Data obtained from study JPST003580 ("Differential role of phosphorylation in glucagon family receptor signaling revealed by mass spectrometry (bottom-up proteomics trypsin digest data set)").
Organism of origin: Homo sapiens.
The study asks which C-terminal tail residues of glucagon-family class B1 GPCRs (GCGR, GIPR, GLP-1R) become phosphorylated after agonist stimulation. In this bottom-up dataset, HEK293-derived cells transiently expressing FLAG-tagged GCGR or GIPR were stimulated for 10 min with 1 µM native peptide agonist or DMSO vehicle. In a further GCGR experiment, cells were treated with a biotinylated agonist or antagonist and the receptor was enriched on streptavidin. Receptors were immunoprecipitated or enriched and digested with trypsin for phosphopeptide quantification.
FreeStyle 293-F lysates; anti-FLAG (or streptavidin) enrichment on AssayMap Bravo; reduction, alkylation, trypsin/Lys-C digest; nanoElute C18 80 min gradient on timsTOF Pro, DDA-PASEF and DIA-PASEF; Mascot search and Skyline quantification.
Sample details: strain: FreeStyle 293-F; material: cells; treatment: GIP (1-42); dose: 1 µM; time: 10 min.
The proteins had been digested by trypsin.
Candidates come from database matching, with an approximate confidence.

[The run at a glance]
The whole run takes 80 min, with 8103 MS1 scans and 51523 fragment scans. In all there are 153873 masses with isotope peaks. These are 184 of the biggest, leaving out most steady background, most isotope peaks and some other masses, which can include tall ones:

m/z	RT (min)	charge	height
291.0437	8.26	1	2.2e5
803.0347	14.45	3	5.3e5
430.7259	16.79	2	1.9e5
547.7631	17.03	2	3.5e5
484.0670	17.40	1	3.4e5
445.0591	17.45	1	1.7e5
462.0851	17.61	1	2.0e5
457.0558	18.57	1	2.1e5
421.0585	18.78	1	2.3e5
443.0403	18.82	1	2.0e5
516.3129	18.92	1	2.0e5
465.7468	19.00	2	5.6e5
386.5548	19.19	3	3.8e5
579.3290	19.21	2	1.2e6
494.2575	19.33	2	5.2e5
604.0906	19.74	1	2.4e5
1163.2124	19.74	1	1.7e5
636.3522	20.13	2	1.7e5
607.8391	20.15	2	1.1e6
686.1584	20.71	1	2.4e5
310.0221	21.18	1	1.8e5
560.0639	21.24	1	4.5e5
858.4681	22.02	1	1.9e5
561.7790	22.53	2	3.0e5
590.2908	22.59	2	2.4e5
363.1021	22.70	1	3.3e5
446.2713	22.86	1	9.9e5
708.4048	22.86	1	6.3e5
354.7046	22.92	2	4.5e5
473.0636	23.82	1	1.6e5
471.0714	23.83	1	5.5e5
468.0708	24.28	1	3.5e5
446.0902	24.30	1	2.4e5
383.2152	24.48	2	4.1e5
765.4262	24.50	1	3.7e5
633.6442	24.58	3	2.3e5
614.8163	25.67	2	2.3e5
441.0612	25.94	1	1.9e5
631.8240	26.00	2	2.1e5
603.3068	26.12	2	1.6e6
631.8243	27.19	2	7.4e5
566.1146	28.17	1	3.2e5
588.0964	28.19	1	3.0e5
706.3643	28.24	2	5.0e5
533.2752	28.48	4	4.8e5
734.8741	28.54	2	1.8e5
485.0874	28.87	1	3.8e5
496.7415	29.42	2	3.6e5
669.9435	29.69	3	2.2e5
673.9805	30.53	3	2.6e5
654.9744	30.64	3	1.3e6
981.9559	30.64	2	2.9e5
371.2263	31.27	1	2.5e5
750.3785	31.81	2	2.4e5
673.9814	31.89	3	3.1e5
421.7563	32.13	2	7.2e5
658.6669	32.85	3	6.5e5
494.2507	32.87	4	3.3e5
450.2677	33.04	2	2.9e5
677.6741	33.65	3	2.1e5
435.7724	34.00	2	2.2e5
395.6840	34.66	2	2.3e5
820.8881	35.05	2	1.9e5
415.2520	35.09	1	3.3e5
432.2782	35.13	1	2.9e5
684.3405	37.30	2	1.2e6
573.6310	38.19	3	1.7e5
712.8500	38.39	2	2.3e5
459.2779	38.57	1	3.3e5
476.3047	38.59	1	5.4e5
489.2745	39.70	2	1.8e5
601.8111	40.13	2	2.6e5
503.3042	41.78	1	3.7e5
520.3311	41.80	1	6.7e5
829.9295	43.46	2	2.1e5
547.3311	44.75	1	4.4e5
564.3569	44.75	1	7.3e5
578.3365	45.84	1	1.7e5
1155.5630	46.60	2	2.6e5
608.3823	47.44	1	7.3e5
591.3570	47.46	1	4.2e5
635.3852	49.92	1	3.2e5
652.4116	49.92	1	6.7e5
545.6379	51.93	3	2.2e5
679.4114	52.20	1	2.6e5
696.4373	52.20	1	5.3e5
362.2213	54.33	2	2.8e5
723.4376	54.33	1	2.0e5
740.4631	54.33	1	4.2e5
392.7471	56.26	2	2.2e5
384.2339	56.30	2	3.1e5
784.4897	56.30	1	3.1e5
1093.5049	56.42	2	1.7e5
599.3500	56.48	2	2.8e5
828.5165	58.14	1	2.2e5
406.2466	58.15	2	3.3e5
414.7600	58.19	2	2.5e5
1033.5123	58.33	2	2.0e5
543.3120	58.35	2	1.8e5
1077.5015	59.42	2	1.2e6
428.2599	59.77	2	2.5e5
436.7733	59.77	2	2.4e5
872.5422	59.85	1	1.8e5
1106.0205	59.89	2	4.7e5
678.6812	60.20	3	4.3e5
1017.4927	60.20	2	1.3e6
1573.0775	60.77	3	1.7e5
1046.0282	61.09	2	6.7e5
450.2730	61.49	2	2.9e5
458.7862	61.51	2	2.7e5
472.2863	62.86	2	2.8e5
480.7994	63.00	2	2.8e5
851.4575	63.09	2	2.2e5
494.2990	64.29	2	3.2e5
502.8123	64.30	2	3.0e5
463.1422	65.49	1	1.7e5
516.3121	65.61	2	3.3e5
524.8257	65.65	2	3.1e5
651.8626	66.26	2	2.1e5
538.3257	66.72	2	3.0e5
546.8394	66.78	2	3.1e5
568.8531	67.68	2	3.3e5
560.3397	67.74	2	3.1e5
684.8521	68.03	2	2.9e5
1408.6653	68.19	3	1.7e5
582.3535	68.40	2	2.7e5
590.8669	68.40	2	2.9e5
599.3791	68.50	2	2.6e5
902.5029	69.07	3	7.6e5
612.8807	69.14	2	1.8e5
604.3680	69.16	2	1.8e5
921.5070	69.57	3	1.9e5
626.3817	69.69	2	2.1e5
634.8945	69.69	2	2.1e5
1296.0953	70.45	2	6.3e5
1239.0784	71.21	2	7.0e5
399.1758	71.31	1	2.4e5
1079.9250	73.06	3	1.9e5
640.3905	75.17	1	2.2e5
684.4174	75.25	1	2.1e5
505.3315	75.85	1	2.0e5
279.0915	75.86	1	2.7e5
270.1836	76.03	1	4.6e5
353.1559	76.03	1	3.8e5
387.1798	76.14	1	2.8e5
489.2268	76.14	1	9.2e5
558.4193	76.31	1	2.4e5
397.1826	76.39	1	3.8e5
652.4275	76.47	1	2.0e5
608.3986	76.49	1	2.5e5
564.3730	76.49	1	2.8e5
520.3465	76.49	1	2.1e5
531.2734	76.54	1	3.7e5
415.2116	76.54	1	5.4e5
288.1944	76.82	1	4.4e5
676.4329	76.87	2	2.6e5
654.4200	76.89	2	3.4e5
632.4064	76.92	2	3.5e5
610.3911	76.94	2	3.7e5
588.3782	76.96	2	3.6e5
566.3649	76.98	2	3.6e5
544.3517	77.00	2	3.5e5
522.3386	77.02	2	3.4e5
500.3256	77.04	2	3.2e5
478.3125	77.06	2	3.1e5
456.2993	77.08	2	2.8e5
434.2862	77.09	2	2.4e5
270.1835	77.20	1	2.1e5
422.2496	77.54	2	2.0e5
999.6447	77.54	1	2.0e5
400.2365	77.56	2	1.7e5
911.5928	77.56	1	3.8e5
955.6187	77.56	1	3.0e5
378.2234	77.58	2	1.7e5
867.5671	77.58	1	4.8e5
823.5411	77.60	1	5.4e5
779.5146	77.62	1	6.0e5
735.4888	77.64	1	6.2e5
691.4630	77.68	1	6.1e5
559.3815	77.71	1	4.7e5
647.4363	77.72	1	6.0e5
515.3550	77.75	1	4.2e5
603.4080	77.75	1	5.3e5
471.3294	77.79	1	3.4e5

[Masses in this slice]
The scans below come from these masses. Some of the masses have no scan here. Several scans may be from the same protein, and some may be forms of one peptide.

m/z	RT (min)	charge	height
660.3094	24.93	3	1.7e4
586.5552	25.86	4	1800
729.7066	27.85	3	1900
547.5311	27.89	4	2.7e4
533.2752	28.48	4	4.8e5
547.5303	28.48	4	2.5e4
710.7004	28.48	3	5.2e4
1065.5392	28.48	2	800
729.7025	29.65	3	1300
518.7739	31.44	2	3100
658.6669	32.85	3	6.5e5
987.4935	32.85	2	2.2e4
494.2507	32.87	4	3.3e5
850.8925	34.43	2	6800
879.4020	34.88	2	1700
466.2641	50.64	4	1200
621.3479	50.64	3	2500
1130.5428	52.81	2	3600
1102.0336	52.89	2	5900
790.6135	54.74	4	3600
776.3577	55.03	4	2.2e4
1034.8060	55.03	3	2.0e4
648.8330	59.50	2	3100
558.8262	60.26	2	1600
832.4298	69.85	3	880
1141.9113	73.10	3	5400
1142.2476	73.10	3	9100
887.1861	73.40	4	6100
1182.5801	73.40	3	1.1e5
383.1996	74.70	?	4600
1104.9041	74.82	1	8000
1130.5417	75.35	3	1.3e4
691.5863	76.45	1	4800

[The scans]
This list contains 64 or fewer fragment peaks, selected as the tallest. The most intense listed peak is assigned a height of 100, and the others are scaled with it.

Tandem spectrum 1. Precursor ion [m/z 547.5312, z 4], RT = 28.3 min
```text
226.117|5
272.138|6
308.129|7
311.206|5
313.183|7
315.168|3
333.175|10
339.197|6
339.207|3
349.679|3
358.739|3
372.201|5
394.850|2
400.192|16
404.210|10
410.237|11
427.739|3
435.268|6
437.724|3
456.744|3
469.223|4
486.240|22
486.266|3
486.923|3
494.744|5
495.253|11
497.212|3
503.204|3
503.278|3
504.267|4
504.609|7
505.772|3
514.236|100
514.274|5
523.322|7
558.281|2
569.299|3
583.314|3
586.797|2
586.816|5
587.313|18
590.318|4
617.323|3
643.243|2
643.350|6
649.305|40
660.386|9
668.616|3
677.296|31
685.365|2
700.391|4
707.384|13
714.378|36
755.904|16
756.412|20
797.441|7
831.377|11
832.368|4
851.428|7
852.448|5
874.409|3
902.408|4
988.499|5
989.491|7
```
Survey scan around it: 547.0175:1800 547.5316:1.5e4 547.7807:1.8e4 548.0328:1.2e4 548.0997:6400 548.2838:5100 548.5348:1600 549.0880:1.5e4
Candidate: RDQNYPGAIAIHHPNVAE(+57.02)K - leaning, 70% or something else - doubtful, 30%
Peak assignments: y2 333.175, y3 404.210, y4 503.278, y5 617.323, y6 714.378, y7 851.428, y8 988.499, y8 2+ 494.744, y10 2+ 586.816, y11 2+ 643.350, y13 2+ 707.384, y14 2+ 755.904, y14 3+ 504.267, b2 272.138, b3 400.192, b4 514.236, b5 677.296, b7 831.377, b8 902.408, y2-H2O 315.168, y8-NH3 2+ 486.240, b4-NH3 497.212, a3 372.201, a5 649.305, a8 874.409, int(PGA) 226.117, int(GAIA) 313.183, int(PGAIA) 410.237, int(IAIH) 435.268, int(PGAIAI) 523.322, y14 2+ isotope 756.412

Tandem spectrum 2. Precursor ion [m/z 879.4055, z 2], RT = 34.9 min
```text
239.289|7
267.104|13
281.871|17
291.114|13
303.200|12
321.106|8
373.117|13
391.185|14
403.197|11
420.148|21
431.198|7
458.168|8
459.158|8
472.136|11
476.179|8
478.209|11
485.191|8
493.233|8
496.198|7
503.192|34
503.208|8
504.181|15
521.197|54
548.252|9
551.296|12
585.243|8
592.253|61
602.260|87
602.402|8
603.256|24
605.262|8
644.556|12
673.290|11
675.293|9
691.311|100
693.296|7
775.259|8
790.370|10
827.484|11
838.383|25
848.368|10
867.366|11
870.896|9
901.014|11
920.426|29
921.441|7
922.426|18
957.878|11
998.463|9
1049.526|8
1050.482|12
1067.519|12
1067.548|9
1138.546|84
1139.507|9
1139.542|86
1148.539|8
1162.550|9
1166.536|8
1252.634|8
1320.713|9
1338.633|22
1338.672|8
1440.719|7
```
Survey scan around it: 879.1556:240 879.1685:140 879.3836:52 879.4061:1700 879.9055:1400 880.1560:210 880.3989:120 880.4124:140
Candidate: (+57.02)-TC(+57.02)TTVAFTQVNSEDK - leaning, 75% or something else - doubtful, 25%
Peak assignments: y3 391.185, y4 478.209, y5 592.253, y8 920.426, y9 1067.519, y10 1138.546, y12 1338.672, b3 420.148, b4 521.197, b6 691.311, b7 838.383, b10 1166.536, y9-NH3 1050.482, b4-H2O 503.192, b5-H2O 602.260, b6-H2O 673.290, b10-H2O 1148.539, a2 291.114, prec-NH3 2+ 870.896, y10 isotope 1139.542

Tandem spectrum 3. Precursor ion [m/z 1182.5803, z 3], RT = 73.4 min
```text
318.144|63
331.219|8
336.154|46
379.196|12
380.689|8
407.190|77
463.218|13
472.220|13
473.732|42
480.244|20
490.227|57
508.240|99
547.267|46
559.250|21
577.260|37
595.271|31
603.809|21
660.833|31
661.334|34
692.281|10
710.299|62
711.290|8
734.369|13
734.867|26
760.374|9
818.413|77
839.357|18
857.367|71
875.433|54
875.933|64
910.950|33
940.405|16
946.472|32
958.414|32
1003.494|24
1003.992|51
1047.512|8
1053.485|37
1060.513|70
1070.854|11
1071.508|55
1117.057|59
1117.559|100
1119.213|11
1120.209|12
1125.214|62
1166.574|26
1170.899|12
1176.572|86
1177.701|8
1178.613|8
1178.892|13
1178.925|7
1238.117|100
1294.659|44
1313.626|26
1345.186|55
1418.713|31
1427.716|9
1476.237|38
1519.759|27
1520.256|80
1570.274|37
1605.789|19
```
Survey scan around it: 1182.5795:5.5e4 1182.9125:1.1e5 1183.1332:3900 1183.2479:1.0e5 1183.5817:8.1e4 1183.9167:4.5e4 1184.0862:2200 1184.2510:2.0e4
Candidate: ATYATSDFTLLELNNAANPAFNLFWAGWDRR - confident, 99%
Peak assignments: y2 331.219, y7 946.472, y7 2+ 473.732, y8 2+ 547.267, y9 2+ 603.809, y10 2+ 660.833, y11 2+ 734.369, y13 2+ 818.413, y14 2+ 875.433, y15 2+ 910.950, y17 2+ 1003.494, y18 2+ 1060.513, y19 2+ 1117.057, y21 2+ 1238.117, y22 2+ 1294.659, y23 2+ 1345.186, y24 2+ 1418.713, y25 2+ 1476.237, y26 2+ 1519.759, y27 2+ 1570.274, y28 2+ 1605.789, y29 3+ 1125.214, b3 336.154, b4 407.190, b5 508.240, b6 595.271, b7 710.299, b8 857.367, b9 958.414, b10 1071.508, b12 1313.626, b3-H2O 318.144, b5-H2O 490.227, b6-H2O 577.260, b7-H2O 692.281, b8-H2O 839.357, b9-H2O 940.405, b10-H2O 1053.485, b11-H2O 1166.574, a4 379.196, a5 480.244, prec-H2O 3+ 1176.572, y10 2+ isotope 661.334, y14 2+ isotope 875.933, y17 2+ isotope 1003.992, y19 2+ isotope 1117.559, y26 2+ isotope 1520.256

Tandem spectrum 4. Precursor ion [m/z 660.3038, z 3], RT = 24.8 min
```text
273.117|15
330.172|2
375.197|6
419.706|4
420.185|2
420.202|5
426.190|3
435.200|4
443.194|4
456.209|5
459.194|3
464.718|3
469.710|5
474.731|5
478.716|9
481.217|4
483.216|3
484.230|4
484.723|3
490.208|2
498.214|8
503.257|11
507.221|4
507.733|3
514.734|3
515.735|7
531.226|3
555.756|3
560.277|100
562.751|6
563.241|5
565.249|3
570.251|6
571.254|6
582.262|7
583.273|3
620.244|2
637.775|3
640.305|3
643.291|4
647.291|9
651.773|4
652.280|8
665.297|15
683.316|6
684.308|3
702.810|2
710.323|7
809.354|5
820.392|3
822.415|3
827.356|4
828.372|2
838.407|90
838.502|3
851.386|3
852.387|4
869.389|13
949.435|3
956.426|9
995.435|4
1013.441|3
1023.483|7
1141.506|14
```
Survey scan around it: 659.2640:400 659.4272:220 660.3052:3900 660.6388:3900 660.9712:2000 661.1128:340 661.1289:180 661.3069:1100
Candidate: no reliable match

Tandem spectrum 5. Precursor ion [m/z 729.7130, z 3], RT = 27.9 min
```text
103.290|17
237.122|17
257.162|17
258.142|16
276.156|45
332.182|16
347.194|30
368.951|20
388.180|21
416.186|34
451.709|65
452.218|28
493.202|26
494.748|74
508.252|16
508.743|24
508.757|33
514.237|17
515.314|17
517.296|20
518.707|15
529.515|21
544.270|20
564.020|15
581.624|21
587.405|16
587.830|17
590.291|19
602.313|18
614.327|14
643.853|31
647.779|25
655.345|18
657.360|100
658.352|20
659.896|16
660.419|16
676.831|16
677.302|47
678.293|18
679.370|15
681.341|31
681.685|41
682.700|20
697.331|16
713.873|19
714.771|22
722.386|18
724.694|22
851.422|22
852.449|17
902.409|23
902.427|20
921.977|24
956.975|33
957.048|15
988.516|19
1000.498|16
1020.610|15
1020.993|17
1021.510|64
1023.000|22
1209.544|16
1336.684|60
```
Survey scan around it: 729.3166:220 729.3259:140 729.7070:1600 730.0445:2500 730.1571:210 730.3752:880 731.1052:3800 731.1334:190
Candidate: RDQNYPGAIAIHH(+57.02)PNVAEK - fairly confident, 85% or RDQNYPGAIAIH(+57.02)HPNVAEK - doubtful, 5%
Peak assignments (first sequence): y2 276.156, y3 347.194, y6 657.360, y7 851.422, y8 2+ 494.748, b4 514.237, b5 677.302, b7 2+ 416.186, b8 902.409, b8 2+ 451.709, b9 2+ 508.252, b12 1336.684, b18 2+ 1020.993, y2-H2O 258.142

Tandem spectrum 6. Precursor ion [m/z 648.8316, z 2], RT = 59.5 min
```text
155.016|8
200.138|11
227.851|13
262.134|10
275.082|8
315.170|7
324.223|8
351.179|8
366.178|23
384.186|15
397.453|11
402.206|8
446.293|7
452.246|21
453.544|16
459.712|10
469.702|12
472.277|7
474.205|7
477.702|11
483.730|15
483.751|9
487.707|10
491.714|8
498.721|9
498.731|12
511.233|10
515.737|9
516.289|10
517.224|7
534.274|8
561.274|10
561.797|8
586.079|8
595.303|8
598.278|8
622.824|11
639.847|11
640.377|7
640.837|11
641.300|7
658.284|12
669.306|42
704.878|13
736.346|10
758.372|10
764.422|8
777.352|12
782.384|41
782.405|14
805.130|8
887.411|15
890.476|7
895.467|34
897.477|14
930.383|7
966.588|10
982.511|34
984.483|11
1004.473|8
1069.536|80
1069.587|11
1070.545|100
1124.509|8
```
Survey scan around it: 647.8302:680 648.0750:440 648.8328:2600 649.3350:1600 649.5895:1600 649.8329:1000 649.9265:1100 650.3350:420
Candidate: (+57.02)-GLSSLLC(+57.02)NFTK - leaning, 70% or something else - doubtful, 30%
Peak assignments: y5 669.306, y6 782.384, y7 895.467, y8 982.511, y9 1069.536, b3 315.170, b4 402.206, b4-H2O 384.186, a2 200.138, y9 isotope 1070.545

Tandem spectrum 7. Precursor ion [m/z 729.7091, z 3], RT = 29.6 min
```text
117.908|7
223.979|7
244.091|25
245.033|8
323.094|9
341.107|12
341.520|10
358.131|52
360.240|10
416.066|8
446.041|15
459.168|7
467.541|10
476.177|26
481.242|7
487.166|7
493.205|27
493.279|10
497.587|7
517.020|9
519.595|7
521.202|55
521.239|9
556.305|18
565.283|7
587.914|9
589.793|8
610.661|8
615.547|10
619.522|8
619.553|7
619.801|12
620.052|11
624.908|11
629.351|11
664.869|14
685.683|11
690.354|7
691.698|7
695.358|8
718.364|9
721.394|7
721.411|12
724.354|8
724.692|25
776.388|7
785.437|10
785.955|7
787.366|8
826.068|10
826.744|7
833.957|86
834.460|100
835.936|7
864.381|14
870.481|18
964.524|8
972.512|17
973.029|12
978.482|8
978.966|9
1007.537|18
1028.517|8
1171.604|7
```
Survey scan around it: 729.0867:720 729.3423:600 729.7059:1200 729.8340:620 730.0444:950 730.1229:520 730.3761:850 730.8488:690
Candidate: DQNYPGAIAIHHPNVAEK(+57.02)R - tentative, 55% or DQNYPGAIAIHHPNVAE(+57.02)KR - doubtful, 15% or something else - doubtful, 30%
Peak assignments (first sequence): y2 360.240, y7 870.481, y8 1007.537, y10 2+ 629.351, y11 2+ 664.869, y12 2+ 721.411, y14 2+ 785.437, y15 2+ 833.957, y16 3+ 610.661, y17 2+ 972.512, b2 244.091, b3 358.131, b4 521.202, b3-NH3 341.107, a4 493.205, y15 2+ isotope 834.460

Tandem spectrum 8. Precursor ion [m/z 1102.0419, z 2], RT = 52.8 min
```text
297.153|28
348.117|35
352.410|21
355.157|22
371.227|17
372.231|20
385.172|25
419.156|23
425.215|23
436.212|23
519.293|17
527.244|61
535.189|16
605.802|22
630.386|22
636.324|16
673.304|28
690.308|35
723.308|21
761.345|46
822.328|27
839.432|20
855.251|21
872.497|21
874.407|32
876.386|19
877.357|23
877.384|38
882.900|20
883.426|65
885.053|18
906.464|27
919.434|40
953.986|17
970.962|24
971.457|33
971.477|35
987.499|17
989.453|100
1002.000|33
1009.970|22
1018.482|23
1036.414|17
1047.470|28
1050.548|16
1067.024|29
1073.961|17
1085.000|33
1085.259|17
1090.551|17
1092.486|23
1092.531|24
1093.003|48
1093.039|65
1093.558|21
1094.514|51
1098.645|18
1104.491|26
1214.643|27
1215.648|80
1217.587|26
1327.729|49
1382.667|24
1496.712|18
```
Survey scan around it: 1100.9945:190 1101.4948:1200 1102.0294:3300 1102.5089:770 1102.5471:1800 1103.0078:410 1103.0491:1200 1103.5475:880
Candidate: APQETYADIGGLDNQIQEIK - fairly confident, 90%
Peak assignments: y5 630.386, y7 872.497, y8 987.499, y11 1214.643, y12 1327.729, y17 2+ 953.986, b3 297.153, b5 527.244, b6 690.308, b7 761.345, b8 876.386, b9 989.453, y3-H2O 371.227, b9-H2O 971.457, prec-H2O 2+ 1093.039

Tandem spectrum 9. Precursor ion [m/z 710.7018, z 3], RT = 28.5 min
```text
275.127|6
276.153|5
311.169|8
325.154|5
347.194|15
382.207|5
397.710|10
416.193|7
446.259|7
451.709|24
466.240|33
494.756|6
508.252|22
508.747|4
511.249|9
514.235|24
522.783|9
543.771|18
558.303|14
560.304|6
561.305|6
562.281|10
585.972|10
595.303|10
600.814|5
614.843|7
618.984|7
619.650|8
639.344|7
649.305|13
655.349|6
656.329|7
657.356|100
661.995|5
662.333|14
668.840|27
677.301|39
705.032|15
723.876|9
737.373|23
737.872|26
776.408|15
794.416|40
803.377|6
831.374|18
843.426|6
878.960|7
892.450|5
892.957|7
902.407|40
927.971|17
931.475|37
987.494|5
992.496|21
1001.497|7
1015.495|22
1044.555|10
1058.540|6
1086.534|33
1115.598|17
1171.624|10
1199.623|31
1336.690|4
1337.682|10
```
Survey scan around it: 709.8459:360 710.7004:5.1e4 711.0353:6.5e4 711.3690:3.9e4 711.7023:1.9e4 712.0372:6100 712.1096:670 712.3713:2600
Against scan 5, the neutral mass is about 57.03 Da lighter. The peaks in common include scan 5's b7 2+, b8, b8 2+, b9 2+, b12, y2, y3 and y6. Moved by the same mass, divided by the ion's charge: that scan's b18 2+ to 992.496, y8 2+ to 466.240.
Candidate: RDQNYPGAIAIHHPNVAEK - confident, 99%
Peak assignments: y2 276.153, y3 347.194, y4 446.259, y5 560.304, y6 657.356, y7 794.416, y7 2+ 397.710, y8 931.475, y8 2+ 466.240, y9 1044.555, y9 2+ 522.783, y10 1115.598, y10 2+ 558.303, y11 2+ 614.843, y18 2+ 987.494, b4 514.235, b5 677.301, b7 831.374, b7 2+ 416.193, b8 902.407, b8 2+ 451.709, b9 1015.495, b9 2+ 508.252, b10 1086.534, b10 2+ 543.771, b11 1199.623, b12 1336.690, b12 2+ 668.840, b13 2+ 737.373, b16 2+ 892.450, b17 2+ 927.971, b18 2+ 992.496, y6-H2O 639.344, y7-H2O 776.408, a5 649.305, a7 803.377, a10 1058.540, a11 1171.624, prec-NH3 3+ 705.032, int(HH) 275.127, int(PNV) 311.169, int(PNVA) 382.207, int(PNVAE) 511.249, b13 2+ isotope 737.872, b16 2+ isotope 892.957

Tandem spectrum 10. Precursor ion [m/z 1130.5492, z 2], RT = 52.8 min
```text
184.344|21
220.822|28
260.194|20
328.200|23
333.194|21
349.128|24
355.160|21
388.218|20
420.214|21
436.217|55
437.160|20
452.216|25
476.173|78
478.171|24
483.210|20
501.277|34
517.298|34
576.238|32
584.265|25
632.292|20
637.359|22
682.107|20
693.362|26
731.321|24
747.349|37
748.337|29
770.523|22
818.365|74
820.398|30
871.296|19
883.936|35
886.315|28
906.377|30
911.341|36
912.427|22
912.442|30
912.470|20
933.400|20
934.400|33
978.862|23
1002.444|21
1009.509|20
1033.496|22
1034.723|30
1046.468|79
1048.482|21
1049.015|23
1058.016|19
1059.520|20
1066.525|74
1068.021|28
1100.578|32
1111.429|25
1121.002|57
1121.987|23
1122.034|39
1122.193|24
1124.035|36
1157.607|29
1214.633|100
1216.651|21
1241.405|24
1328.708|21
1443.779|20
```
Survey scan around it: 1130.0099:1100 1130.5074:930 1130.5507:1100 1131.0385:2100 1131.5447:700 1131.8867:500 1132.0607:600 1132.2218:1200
Candidate: (+57.02)-APQETYADIGGLDNQIQEIK - tentative, 40% or something else - tentative, 60%
Peak assignments: y2 260.194, y4 517.298, y9 1100.578, y10 1157.607, y11 1214.633, y19 2+ 1066.525, b5 584.265, b7 818.365, b8 933.400, b9 1046.468, y18-NH3 2+ 1009.509, y19-NH3 2+ 1058.016, prec-NH3 2+ 1122.034, int(PQE) 355.160

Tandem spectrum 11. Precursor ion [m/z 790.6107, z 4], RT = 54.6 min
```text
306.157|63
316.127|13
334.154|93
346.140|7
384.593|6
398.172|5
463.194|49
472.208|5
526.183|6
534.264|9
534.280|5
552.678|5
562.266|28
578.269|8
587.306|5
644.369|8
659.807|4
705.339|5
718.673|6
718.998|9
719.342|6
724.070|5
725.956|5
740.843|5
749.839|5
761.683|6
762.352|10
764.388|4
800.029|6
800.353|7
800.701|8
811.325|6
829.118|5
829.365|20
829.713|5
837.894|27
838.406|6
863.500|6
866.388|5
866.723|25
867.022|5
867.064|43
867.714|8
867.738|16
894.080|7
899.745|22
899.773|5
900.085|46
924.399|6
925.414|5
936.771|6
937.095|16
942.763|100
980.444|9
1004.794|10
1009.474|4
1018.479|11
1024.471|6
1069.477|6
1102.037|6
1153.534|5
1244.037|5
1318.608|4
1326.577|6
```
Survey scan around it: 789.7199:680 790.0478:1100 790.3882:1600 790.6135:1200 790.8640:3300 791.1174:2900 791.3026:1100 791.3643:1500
Candidate: FWEVISDEH(+57.02)GIDPTGTYHGDSDLQLDR - tentative, 45% or FWEVISD(+57.02)EHGIDPTGTYHGDSDLQLDR - doubtful, 10% or FWEVISDE(+57.02)HGIDPTGTYHGDSDLQLDR - doubtful, 10% or FWEVISDEHGID(+57.02)PTGTYHGDSDLQLDR - doubtful, 5% or something else - doubtful, 30%
Peak assignments (first sequence): y5 644.369, y9 1018.479, y10 2+ 578.269, y11 1318.608, y11 2+ 659.807, y15 2+ 837.894, y18 2+ 980.444, y19 3+ 718.673, y20 3+ 761.683, y21 3+ 800.029, y23 3+ 866.723, y24 3+ 899.745, y25 3+ 942.763, y26 3+ 1004.794, b2 334.154, b3 463.194, b4 562.266, y15-NH3 2+ 829.365, a2 306.157, int(WE) 316.127, y23 3+ isotope 867.064, y24 3+ isotope 900.085

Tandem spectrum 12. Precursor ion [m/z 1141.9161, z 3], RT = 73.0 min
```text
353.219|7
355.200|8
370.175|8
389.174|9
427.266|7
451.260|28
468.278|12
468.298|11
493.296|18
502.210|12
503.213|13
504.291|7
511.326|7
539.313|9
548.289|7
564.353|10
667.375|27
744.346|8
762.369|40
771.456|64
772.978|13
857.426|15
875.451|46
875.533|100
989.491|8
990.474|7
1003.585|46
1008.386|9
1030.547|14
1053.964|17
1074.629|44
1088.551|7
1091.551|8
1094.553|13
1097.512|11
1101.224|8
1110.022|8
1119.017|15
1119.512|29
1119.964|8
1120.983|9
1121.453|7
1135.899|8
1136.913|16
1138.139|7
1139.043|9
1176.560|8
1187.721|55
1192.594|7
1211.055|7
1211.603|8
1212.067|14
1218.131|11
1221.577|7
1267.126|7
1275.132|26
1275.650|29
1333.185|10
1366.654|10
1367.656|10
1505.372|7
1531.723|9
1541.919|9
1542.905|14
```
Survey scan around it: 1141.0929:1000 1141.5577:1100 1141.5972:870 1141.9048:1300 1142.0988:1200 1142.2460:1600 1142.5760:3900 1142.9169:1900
Candidate: EEGVSFLINTFEGGGC(+57.02)GQPSGILAQPTLLYLR - fairly confident, 90%
Peak assignments: y3 451.260, y4 564.353, y7 875.533, y8 1003.585, y9 1074.629, y10 1187.721, y14 1541.919, y14 2+ 771.456, y23 2+ 1218.131, y24 2+ 1275.132, b5 502.210, b7 762.369, b8 875.451, b9 989.491, b12 1366.654, y8-H2O 2+ 493.296, b7-H2O 744.346, b8-H2O 857.426, prec-H2O 3+ 1135.899, int(PSGI) 355.200, int(GQPS) 370.175, int(PSGIL) 468.278, b12 isotope 1367.656

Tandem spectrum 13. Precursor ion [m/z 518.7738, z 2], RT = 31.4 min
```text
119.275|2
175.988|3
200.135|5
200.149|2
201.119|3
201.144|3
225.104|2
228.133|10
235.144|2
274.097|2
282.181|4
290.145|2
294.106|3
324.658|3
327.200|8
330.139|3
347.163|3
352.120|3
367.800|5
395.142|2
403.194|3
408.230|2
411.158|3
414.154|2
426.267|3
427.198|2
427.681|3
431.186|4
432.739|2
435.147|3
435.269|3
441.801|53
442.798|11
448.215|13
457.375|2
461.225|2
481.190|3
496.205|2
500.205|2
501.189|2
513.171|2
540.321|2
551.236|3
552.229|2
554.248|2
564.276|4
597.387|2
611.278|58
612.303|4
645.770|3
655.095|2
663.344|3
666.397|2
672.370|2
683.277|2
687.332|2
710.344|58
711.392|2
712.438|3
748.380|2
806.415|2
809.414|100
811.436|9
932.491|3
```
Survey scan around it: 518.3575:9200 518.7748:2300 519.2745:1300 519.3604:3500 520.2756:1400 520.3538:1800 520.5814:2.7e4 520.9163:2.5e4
Candidate: (+57.02)-GIVVYTGDR - leaning, 70% or something else - doubtful, 30%
Peak assignments: y2 290.145, y3 347.163, y4 448.215, y5 611.278, y6 710.344, y7 809.414, b2 228.133, b3 327.200, b4 426.267, y3-NH3 330.139, y4-NH3 431.186, b6-H2O 672.370

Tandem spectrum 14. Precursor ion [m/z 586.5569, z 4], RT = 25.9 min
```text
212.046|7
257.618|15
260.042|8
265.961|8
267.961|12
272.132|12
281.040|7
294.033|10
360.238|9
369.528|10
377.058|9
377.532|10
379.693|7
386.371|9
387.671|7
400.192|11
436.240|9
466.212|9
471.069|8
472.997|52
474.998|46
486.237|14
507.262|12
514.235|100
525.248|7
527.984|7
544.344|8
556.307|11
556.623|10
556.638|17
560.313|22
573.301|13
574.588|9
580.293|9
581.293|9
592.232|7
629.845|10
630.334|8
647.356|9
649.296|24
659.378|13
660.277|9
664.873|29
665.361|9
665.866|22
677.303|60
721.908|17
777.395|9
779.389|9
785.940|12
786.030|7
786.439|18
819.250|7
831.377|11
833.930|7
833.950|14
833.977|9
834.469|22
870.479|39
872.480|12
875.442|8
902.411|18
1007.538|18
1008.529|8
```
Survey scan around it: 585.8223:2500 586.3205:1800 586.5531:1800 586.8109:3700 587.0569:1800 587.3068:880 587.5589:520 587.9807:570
Candidate: RDQNYPGAIAIHHPNVAEK(+57.02)R - tentative, 50% or RDQNYPGAIAIHHPNVAE(+57.02)KR - doubtful, 25% or something else - doubtful, 25%
Peak assignments (first sequence): y2 360.238, y4 560.313, y5 659.378, y7 870.479, y8 1007.538, y11 2+ 664.873, y15 2+ 833.950, y15 3+ 556.307, b2 272.132, b3 400.192, b4 514.235, b4 2+ 257.618, b5 677.303, b7 831.377, b8 902.411, b5-NH3 660.277, b14-NH3 2+ 777.395, a4 486.237, y15 3+ isotope 556.638

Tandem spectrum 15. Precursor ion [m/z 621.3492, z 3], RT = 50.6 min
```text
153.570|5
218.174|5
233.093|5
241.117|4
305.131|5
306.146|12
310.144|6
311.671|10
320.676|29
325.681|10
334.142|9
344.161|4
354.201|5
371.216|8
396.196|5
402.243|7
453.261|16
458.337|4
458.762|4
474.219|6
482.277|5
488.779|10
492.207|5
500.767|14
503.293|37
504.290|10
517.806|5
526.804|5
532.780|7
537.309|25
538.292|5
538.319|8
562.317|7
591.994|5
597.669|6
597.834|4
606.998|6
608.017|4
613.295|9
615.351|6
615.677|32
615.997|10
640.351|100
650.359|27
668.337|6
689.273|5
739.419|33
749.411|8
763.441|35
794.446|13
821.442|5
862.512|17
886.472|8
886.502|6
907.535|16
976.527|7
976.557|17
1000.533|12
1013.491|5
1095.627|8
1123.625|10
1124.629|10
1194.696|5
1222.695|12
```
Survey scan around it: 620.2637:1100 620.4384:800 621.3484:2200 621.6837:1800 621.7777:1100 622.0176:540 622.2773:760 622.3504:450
Candidate: APIRPDIVNFVHTNLR - confident, 99%
Peak assignments: y3 402.243, y4 503.293, y5 640.351, y5 2+ 320.676, y6 739.419, y7 886.502, y8 1000.533, y8 2+ 500.767, y15 3+ 597.669, b6 650.359, b6 2+ 325.681, b7 763.441, b8 862.512, b9 976.557, b9 2+ 488.779, b10 1123.625, b10 2+ 562.317, b11 1222.695, y5-H2O 2+ 311.671, y10-H2O 1194.696, y10-H2O 2+ 597.834, a10 1095.627, prec-H2O 3+ 615.351, prec-NH3 3+ 615.677, b10 isotope 1124.629

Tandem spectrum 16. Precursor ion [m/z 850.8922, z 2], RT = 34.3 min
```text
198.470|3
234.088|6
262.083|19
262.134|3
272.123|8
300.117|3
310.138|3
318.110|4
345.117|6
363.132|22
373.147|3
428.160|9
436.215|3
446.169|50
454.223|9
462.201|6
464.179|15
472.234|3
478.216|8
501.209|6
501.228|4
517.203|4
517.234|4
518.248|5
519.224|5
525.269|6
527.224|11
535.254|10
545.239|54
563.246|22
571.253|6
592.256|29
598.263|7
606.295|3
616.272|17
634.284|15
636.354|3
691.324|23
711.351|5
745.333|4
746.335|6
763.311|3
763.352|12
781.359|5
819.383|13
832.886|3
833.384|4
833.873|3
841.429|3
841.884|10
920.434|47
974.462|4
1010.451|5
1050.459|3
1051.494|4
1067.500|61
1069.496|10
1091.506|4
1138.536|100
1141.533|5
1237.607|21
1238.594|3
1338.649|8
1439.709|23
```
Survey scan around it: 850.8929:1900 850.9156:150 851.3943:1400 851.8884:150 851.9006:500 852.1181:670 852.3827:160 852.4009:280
Candidate: TC(+57.02)TTVAFTQVNSEDK - confident, 99%
Peak assignments: y4 478.216, y5 592.256, y6 691.324, y7 819.383, y8 920.434, y9 1067.500, y10 1138.536, y11 1237.607, y12 1338.649, y13 1439.709, b2 262.083, b3 363.132, b4 464.179, b5 563.246, b6 634.284, b7 781.359, b9 1010.451, y9-NH3 1050.459, y13-H2O 2+ 711.351, b3-H2O 345.117, b4-H2O 446.169, b5-H2O 545.239, b6-H2O 616.272, b7-H2O 763.352, b10-H2O 1091.506, a2 234.088, a5 535.254, prec-H2O 2+ 841.884, int(C(+57.02)TTV) 462.201

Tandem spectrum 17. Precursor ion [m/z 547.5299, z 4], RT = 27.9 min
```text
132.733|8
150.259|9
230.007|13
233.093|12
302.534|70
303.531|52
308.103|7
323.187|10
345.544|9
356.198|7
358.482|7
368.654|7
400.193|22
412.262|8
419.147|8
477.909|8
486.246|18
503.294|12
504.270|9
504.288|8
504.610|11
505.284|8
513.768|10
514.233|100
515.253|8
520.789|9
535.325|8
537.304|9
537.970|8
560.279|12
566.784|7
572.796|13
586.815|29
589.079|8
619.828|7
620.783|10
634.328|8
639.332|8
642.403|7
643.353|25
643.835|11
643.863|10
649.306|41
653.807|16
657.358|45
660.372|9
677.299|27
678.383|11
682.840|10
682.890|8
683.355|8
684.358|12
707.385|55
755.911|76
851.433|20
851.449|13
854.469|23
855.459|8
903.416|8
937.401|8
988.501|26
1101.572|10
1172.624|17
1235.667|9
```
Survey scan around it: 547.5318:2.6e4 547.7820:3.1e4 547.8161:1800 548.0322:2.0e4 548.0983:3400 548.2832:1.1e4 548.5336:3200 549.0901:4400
The same neutral mass as scan 5, at another charge and at about the same time. The peaks in common include scan 5's b4, b5, y6 and y7.
Candidate: RDQNYPGAIAIHH(+57.02)PNVAEK - leaning, 70% or something else - doubtful, 30%
Peak assignments: y6 657.358, y7 851.433, y8 988.501, y9 1101.572, y10 1172.624, y10 2+ 586.815, y11 2+ 643.353, y13 2+ 707.385, y14 2+ 755.911, y14 3+ 504.270, y17 3+ 639.332, b3 400.193, b4 514.233, b5 677.299, y8-NH3 2+ 486.246, a5 649.306

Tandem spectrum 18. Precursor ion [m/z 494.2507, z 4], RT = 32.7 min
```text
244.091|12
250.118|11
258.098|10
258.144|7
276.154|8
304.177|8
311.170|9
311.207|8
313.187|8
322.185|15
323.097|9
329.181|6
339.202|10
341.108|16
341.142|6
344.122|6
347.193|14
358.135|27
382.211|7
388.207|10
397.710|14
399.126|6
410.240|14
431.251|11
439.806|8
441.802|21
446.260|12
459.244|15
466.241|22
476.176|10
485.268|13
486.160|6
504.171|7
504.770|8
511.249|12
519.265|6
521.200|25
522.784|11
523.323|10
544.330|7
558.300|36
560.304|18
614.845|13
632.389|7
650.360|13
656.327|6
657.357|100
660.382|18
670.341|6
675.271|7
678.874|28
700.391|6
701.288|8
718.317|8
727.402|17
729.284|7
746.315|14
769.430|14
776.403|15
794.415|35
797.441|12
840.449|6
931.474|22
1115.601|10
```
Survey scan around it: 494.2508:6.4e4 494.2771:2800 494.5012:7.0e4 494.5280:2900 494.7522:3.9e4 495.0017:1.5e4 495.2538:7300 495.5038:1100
Compared with scan 9, the neutral mass is about 156.11 Da lighter. The peaks in common include scan 9's y7, y7 2+, y8, y8 2+, y9 2+, y10, y10 2+ and y11 2+. Moved by the same mass: that scan's b4 to 358.135 (b3 here), b5 to 521.200 (b4 here), b7 to 675.271 (b6 here), b8 to 746.315 (b7 here).
Candidate: DQNYPGAIAIHHPNVAEK - confident, 99%
Peak assignments: y2 276.154, y3 347.193, y4 446.260, y5 560.304, y6 657.357, y6 2+ 329.181, y7 794.415, y7 2+ 397.710, y8 931.474, y8 2+ 466.241, y9 2+ 522.784, y10 1115.601, y10 2+ 558.300, y11 2+ 614.845, y12 2+ 650.360, y13 2+ 678.874, y14 2+ 727.402, y14 3+ 485.268, b2 244.091, b3 358.135, b4 521.200, b6 675.271, b7 746.315, y2-H2O 258.144, y7-H2O 776.403, b3-NH3 341.108, b4-NH3 504.171, b7-NH3 729.284, a7 718.317, int(PNV) 311.170, int(GAIA) 313.187, int(AIH) 322.185, int(PGAI) 339.202, int(PNVA) 382.211, int(IHH) 388.207, int(PGAIA) 410.240, int(AIHH) 459.244, int(PNVAE) 511.249, int(PGAIAI) 523.323

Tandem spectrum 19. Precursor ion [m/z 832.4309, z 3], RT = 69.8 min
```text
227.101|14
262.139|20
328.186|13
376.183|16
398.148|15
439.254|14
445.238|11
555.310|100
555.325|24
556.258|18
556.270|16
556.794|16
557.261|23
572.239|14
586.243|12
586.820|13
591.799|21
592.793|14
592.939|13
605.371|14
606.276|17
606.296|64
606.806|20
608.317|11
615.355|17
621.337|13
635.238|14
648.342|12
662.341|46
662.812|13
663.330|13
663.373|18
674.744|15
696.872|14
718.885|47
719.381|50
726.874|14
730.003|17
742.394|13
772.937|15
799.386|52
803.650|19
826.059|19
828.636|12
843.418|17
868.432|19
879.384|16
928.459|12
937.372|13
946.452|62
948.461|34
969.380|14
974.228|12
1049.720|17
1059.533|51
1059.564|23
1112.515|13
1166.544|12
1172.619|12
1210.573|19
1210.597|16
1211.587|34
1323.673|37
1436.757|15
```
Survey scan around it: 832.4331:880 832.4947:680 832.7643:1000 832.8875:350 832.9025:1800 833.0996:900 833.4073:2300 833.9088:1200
Candidate: unassigned

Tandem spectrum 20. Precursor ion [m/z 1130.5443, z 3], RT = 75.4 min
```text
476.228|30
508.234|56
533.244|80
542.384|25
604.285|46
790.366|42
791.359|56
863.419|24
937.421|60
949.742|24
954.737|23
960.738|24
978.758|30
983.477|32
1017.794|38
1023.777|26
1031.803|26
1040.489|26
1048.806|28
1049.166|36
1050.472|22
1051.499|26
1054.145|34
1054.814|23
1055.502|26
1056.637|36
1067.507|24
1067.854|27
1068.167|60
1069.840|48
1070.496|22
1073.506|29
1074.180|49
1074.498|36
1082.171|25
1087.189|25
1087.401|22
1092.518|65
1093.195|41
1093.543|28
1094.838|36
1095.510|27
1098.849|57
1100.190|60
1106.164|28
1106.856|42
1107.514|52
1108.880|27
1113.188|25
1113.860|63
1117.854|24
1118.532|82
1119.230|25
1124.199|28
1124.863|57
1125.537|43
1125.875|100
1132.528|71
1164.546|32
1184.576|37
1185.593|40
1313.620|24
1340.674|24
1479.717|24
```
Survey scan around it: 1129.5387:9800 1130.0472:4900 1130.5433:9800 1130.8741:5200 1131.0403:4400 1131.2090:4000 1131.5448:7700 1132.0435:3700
Compared with scan 3, the neutral mass is about 156.11 Da lighter. The peaks in common include scan 3's b5 and b12. Shifted by that mass, divided by the ion's charge: that scan's y7 to 790.366 (y6 here), y24 2+ to 1340.674 (y23 2+ here).
Candidate: ATYATSDFTLLELNNAANPAFNLFWAGWDR - fairly confident, 90%
Peak assignments: y3 476.228, y4 533.244, y5 604.285, y6 790.366, y7 937.421, y9 1164.546, y12 1479.717, y23 2+ 1340.674, y29 3+ 1106.856, b5 508.234, b11 1184.576, b12 1313.620, prec-NH3 3+ 1124.863

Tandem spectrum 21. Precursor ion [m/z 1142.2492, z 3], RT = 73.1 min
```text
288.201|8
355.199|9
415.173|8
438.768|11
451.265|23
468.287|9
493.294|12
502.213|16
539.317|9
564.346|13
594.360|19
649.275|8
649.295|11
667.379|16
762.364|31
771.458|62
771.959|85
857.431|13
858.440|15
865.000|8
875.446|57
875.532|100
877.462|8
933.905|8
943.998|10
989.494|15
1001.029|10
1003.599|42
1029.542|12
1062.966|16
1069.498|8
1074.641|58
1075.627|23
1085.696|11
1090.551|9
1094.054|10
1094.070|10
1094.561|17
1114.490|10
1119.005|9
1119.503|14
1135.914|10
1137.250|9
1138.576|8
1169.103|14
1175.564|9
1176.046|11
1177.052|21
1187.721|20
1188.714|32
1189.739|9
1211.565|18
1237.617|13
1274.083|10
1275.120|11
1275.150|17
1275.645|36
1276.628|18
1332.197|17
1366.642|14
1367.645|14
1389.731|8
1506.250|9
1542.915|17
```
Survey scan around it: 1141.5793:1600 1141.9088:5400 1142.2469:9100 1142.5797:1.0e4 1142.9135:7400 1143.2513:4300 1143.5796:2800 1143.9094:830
Candidate: EEGVSFLINTFEGGGC(+57.02)GQPSGILAQPTLLYLR selected as M+1 - fairly confident, 85% or something else - doubtful, 15%
Peak assignments: y2 288.201, y3 451.265, y4 564.346, y7 875.532, y8 1003.599, y9 1074.641, y10 1187.721, y10 2+ 594.360, y14 2+ 771.458, y17 2+ 943.998, y19 2+ 1001.029, y20 2+ 1029.542, y21 2+ 1094.070, y24 2+ 1275.150, b5 502.213, b6 649.275, b7 762.364, b8 875.446, b9 989.494, b10 1090.551, b11 1237.617, b12 1366.642, y8-H2O 2+ 493.294, b8-H2O 857.431, prec-H2O 3+ 1135.914, int(PSGI) 355.199, int(PSGILA) 539.317, y14 2+ isotope 771.959, b8-H2O isotope 858.440, y10 isotope 1188.714, y24 2+ isotope 1275.645, b12 isotope 1367.645

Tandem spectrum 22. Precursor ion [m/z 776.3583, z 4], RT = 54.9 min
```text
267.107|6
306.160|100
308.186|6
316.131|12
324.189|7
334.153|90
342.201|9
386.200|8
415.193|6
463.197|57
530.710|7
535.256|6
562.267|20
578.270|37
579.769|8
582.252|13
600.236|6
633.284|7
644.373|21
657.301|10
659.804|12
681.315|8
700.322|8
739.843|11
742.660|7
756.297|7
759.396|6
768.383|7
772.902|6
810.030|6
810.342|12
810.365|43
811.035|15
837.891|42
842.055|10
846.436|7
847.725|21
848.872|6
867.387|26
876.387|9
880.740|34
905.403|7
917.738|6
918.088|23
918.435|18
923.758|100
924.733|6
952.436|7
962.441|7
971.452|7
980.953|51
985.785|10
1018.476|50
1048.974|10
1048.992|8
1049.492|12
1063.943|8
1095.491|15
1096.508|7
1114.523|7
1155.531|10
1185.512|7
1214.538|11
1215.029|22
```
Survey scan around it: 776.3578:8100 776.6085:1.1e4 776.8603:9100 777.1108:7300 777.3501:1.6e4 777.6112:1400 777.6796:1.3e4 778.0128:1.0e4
Candidate: FWEVISDEHGIDPTGTYHGDSDLQLDR - confident, 99%
Peak assignments: y5 644.373, y6 759.396, y7 846.436, y9 1018.476, y10 1155.531, y10 2+ 578.270, y11 2+ 659.804, y15 2+ 837.891, y19 2+ 1048.992, y20 3+ 742.660, y22 2+ 1214.538, y22 3+ 810.030, y23 3+ 847.725, y24 3+ 880.740, y25 3+ 923.758, y26 3+ 985.785, b2 334.153, b3 463.197, b4 562.267, b11 2+ 657.301, y3-NH3 386.200, y18-H2O 2+ 971.452, a2 306.160, int(EH) 267.107, int(WE) 316.131, int(EVI-H2O) 324.189, int(EVI) 342.201, y19 2+ isotope 1049.492, y22 2+ isotope 1215.029

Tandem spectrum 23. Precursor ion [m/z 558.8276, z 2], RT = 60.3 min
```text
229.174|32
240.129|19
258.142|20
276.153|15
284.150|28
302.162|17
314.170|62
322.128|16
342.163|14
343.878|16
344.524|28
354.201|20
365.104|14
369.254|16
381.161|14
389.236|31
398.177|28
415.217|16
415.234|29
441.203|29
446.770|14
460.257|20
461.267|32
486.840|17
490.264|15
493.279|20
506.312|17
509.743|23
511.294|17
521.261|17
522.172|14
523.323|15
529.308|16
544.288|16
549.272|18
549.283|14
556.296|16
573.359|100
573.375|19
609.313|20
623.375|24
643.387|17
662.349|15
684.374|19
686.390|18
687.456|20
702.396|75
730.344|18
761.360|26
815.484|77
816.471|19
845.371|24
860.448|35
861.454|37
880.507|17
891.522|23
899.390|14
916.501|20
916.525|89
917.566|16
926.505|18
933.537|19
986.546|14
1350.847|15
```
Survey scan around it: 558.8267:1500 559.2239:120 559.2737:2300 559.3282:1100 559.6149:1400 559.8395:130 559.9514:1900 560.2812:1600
Candidate: SLTLEALLEK - confident, 99%
Peak assignments: y2 276.153, y3 389.236, y5 573.359, y6 702.396, y7 815.484, y8 916.525, b5 544.288, y2-H2O 258.142, y9-H2O 2+ 506.312, int(LEA) 314.170, int(TLEA) 415.217

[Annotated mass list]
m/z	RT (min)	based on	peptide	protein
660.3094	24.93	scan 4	unknown	-
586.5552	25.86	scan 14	RDQNYPGAIAIHHPNVAEK(+57.02)R (only a guess)	Protease 1 (P15636) of Achromobacter lyticus, a contaminant, if the peptide is right
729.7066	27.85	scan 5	RDQNYPGAIAIHH(+57.02)PNVAEK (site uncertain)	Protease 1 (P15636) of Achromobacter lyticus, a contaminant
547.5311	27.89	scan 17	RDQNYPGAIAIHH(+57.02)PNVAEK (uncertain)	Protease 1 (P15636) of Achromobacter lyticus, a contaminant, if the peptide is right
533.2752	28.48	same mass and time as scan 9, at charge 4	RDQNYPGAIAIHHPNVAEK	Protease 1 (P15636) of Achromobacter lyticus, a contaminant
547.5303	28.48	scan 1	RDQNYPGAIAIHHPNVAE(+57.02)K (uncertain)	Protease 1 (P15636) of Achromobacter lyticus, a contaminant, if the peptide is right
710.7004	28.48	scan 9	RDQNYPGAIAIHHPNVAEK	Protease 1 (P15636) of Achromobacter lyticus, a contaminant
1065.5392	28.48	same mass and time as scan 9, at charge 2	RDQNYPGAIAIHHPNVAEK	Protease 1 (P15636) of Achromobacter lyticus, a contaminant
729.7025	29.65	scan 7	DQNYPGAIAIHHPNVAEK(+57.02)R (uncertain)	Protease 1 (P15636) of Achromobacter lyticus, a contaminant, if the peptide is right
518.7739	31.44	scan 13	(+57.02)-GIVVYTGDR (uncertain)	ATP1A1, if the peptide is right
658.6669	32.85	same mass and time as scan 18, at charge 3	DQNYPGAIAIHHPNVAEK	Protease 1 (P15636) of Achromobacter lyticus, a contaminant
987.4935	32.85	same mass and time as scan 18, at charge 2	DQNYPGAIAIHHPNVAEK	Protease 1 (P15636) of Achromobacter lyticus, a contaminant
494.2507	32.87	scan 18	DQNYPGAIAIHHPNVAEK	Protease 1 (P15636) of Achromobacter lyticus, a contaminant
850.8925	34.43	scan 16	TC(+57.02)TTVAFTQVNSEDK	RPL7A
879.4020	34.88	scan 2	(+57.02)-TC(+57.02)TTVAFTQVNSEDK (uncertain)	RPL7A, if the peptide is right
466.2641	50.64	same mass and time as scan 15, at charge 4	APIRPDIVNFVHTNLR	RPL4
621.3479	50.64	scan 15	APIRPDIVNFVHTNLR	RPL4
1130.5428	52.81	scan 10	(+57.02)-APQETYADIGGLDNQIQEIK (only a guess)	PSMC1, if the peptide is right
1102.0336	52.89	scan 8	APQETYADIGGLDNQIQEIK	PSMC1
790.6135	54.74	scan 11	FWEVISDEH(+57.02)GIDPTGTYHGDSDLQLDR (only a guess)	TUBB, if the peptide is right
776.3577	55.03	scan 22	FWEVISDEHGIDPTGTYHGDSDLQLDR	TUBB
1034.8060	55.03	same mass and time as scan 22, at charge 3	FWEVISDEHGIDPTGTYHGDSDLQLDR	TUBB
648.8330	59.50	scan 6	(+57.02)-GLSSLLC(+57.02)NFTK (uncertain)	PRKDC, if the peptide is right
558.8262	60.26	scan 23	SLTLEALLEK	THADA
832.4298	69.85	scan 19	unknown	-
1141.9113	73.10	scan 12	EEGVSFLINTFEGGGC(+57.02)GQPSGILAQPTLLYLR	PRKDC
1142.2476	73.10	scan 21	EEGVSFLINTFEGGGC(+57.02)GQPSGILAQPTLLYLR selected as M+1	PRKDC
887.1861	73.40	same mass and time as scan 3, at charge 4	ATYATSDFTLLELNNAANPAFNLFWAGWDRR	Protease 1 (P15636) of Achromobacter lyticus, a contaminant
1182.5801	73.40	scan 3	ATYATSDFTLLELNNAANPAFNLFWAGWDRR	Protease 1 (P15636) of Achromobacter lyticus, a contaminant
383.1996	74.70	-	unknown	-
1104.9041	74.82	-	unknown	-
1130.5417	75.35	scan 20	ATYATSDFTLLELNNAANPAFNLFWAGWDR	Protease 1 (P15636) of Achromobacter lyticus, a contaminant
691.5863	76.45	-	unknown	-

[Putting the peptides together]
- Scans 3, 5, 9, 18 and 20: 4 peptides of Protease 1 (P15636, Achromobacter lyticus), a common contaminant. These scans cover residues 312-360 of its 653 residues. Scans 1, 7, 14 and 17 may belong here too.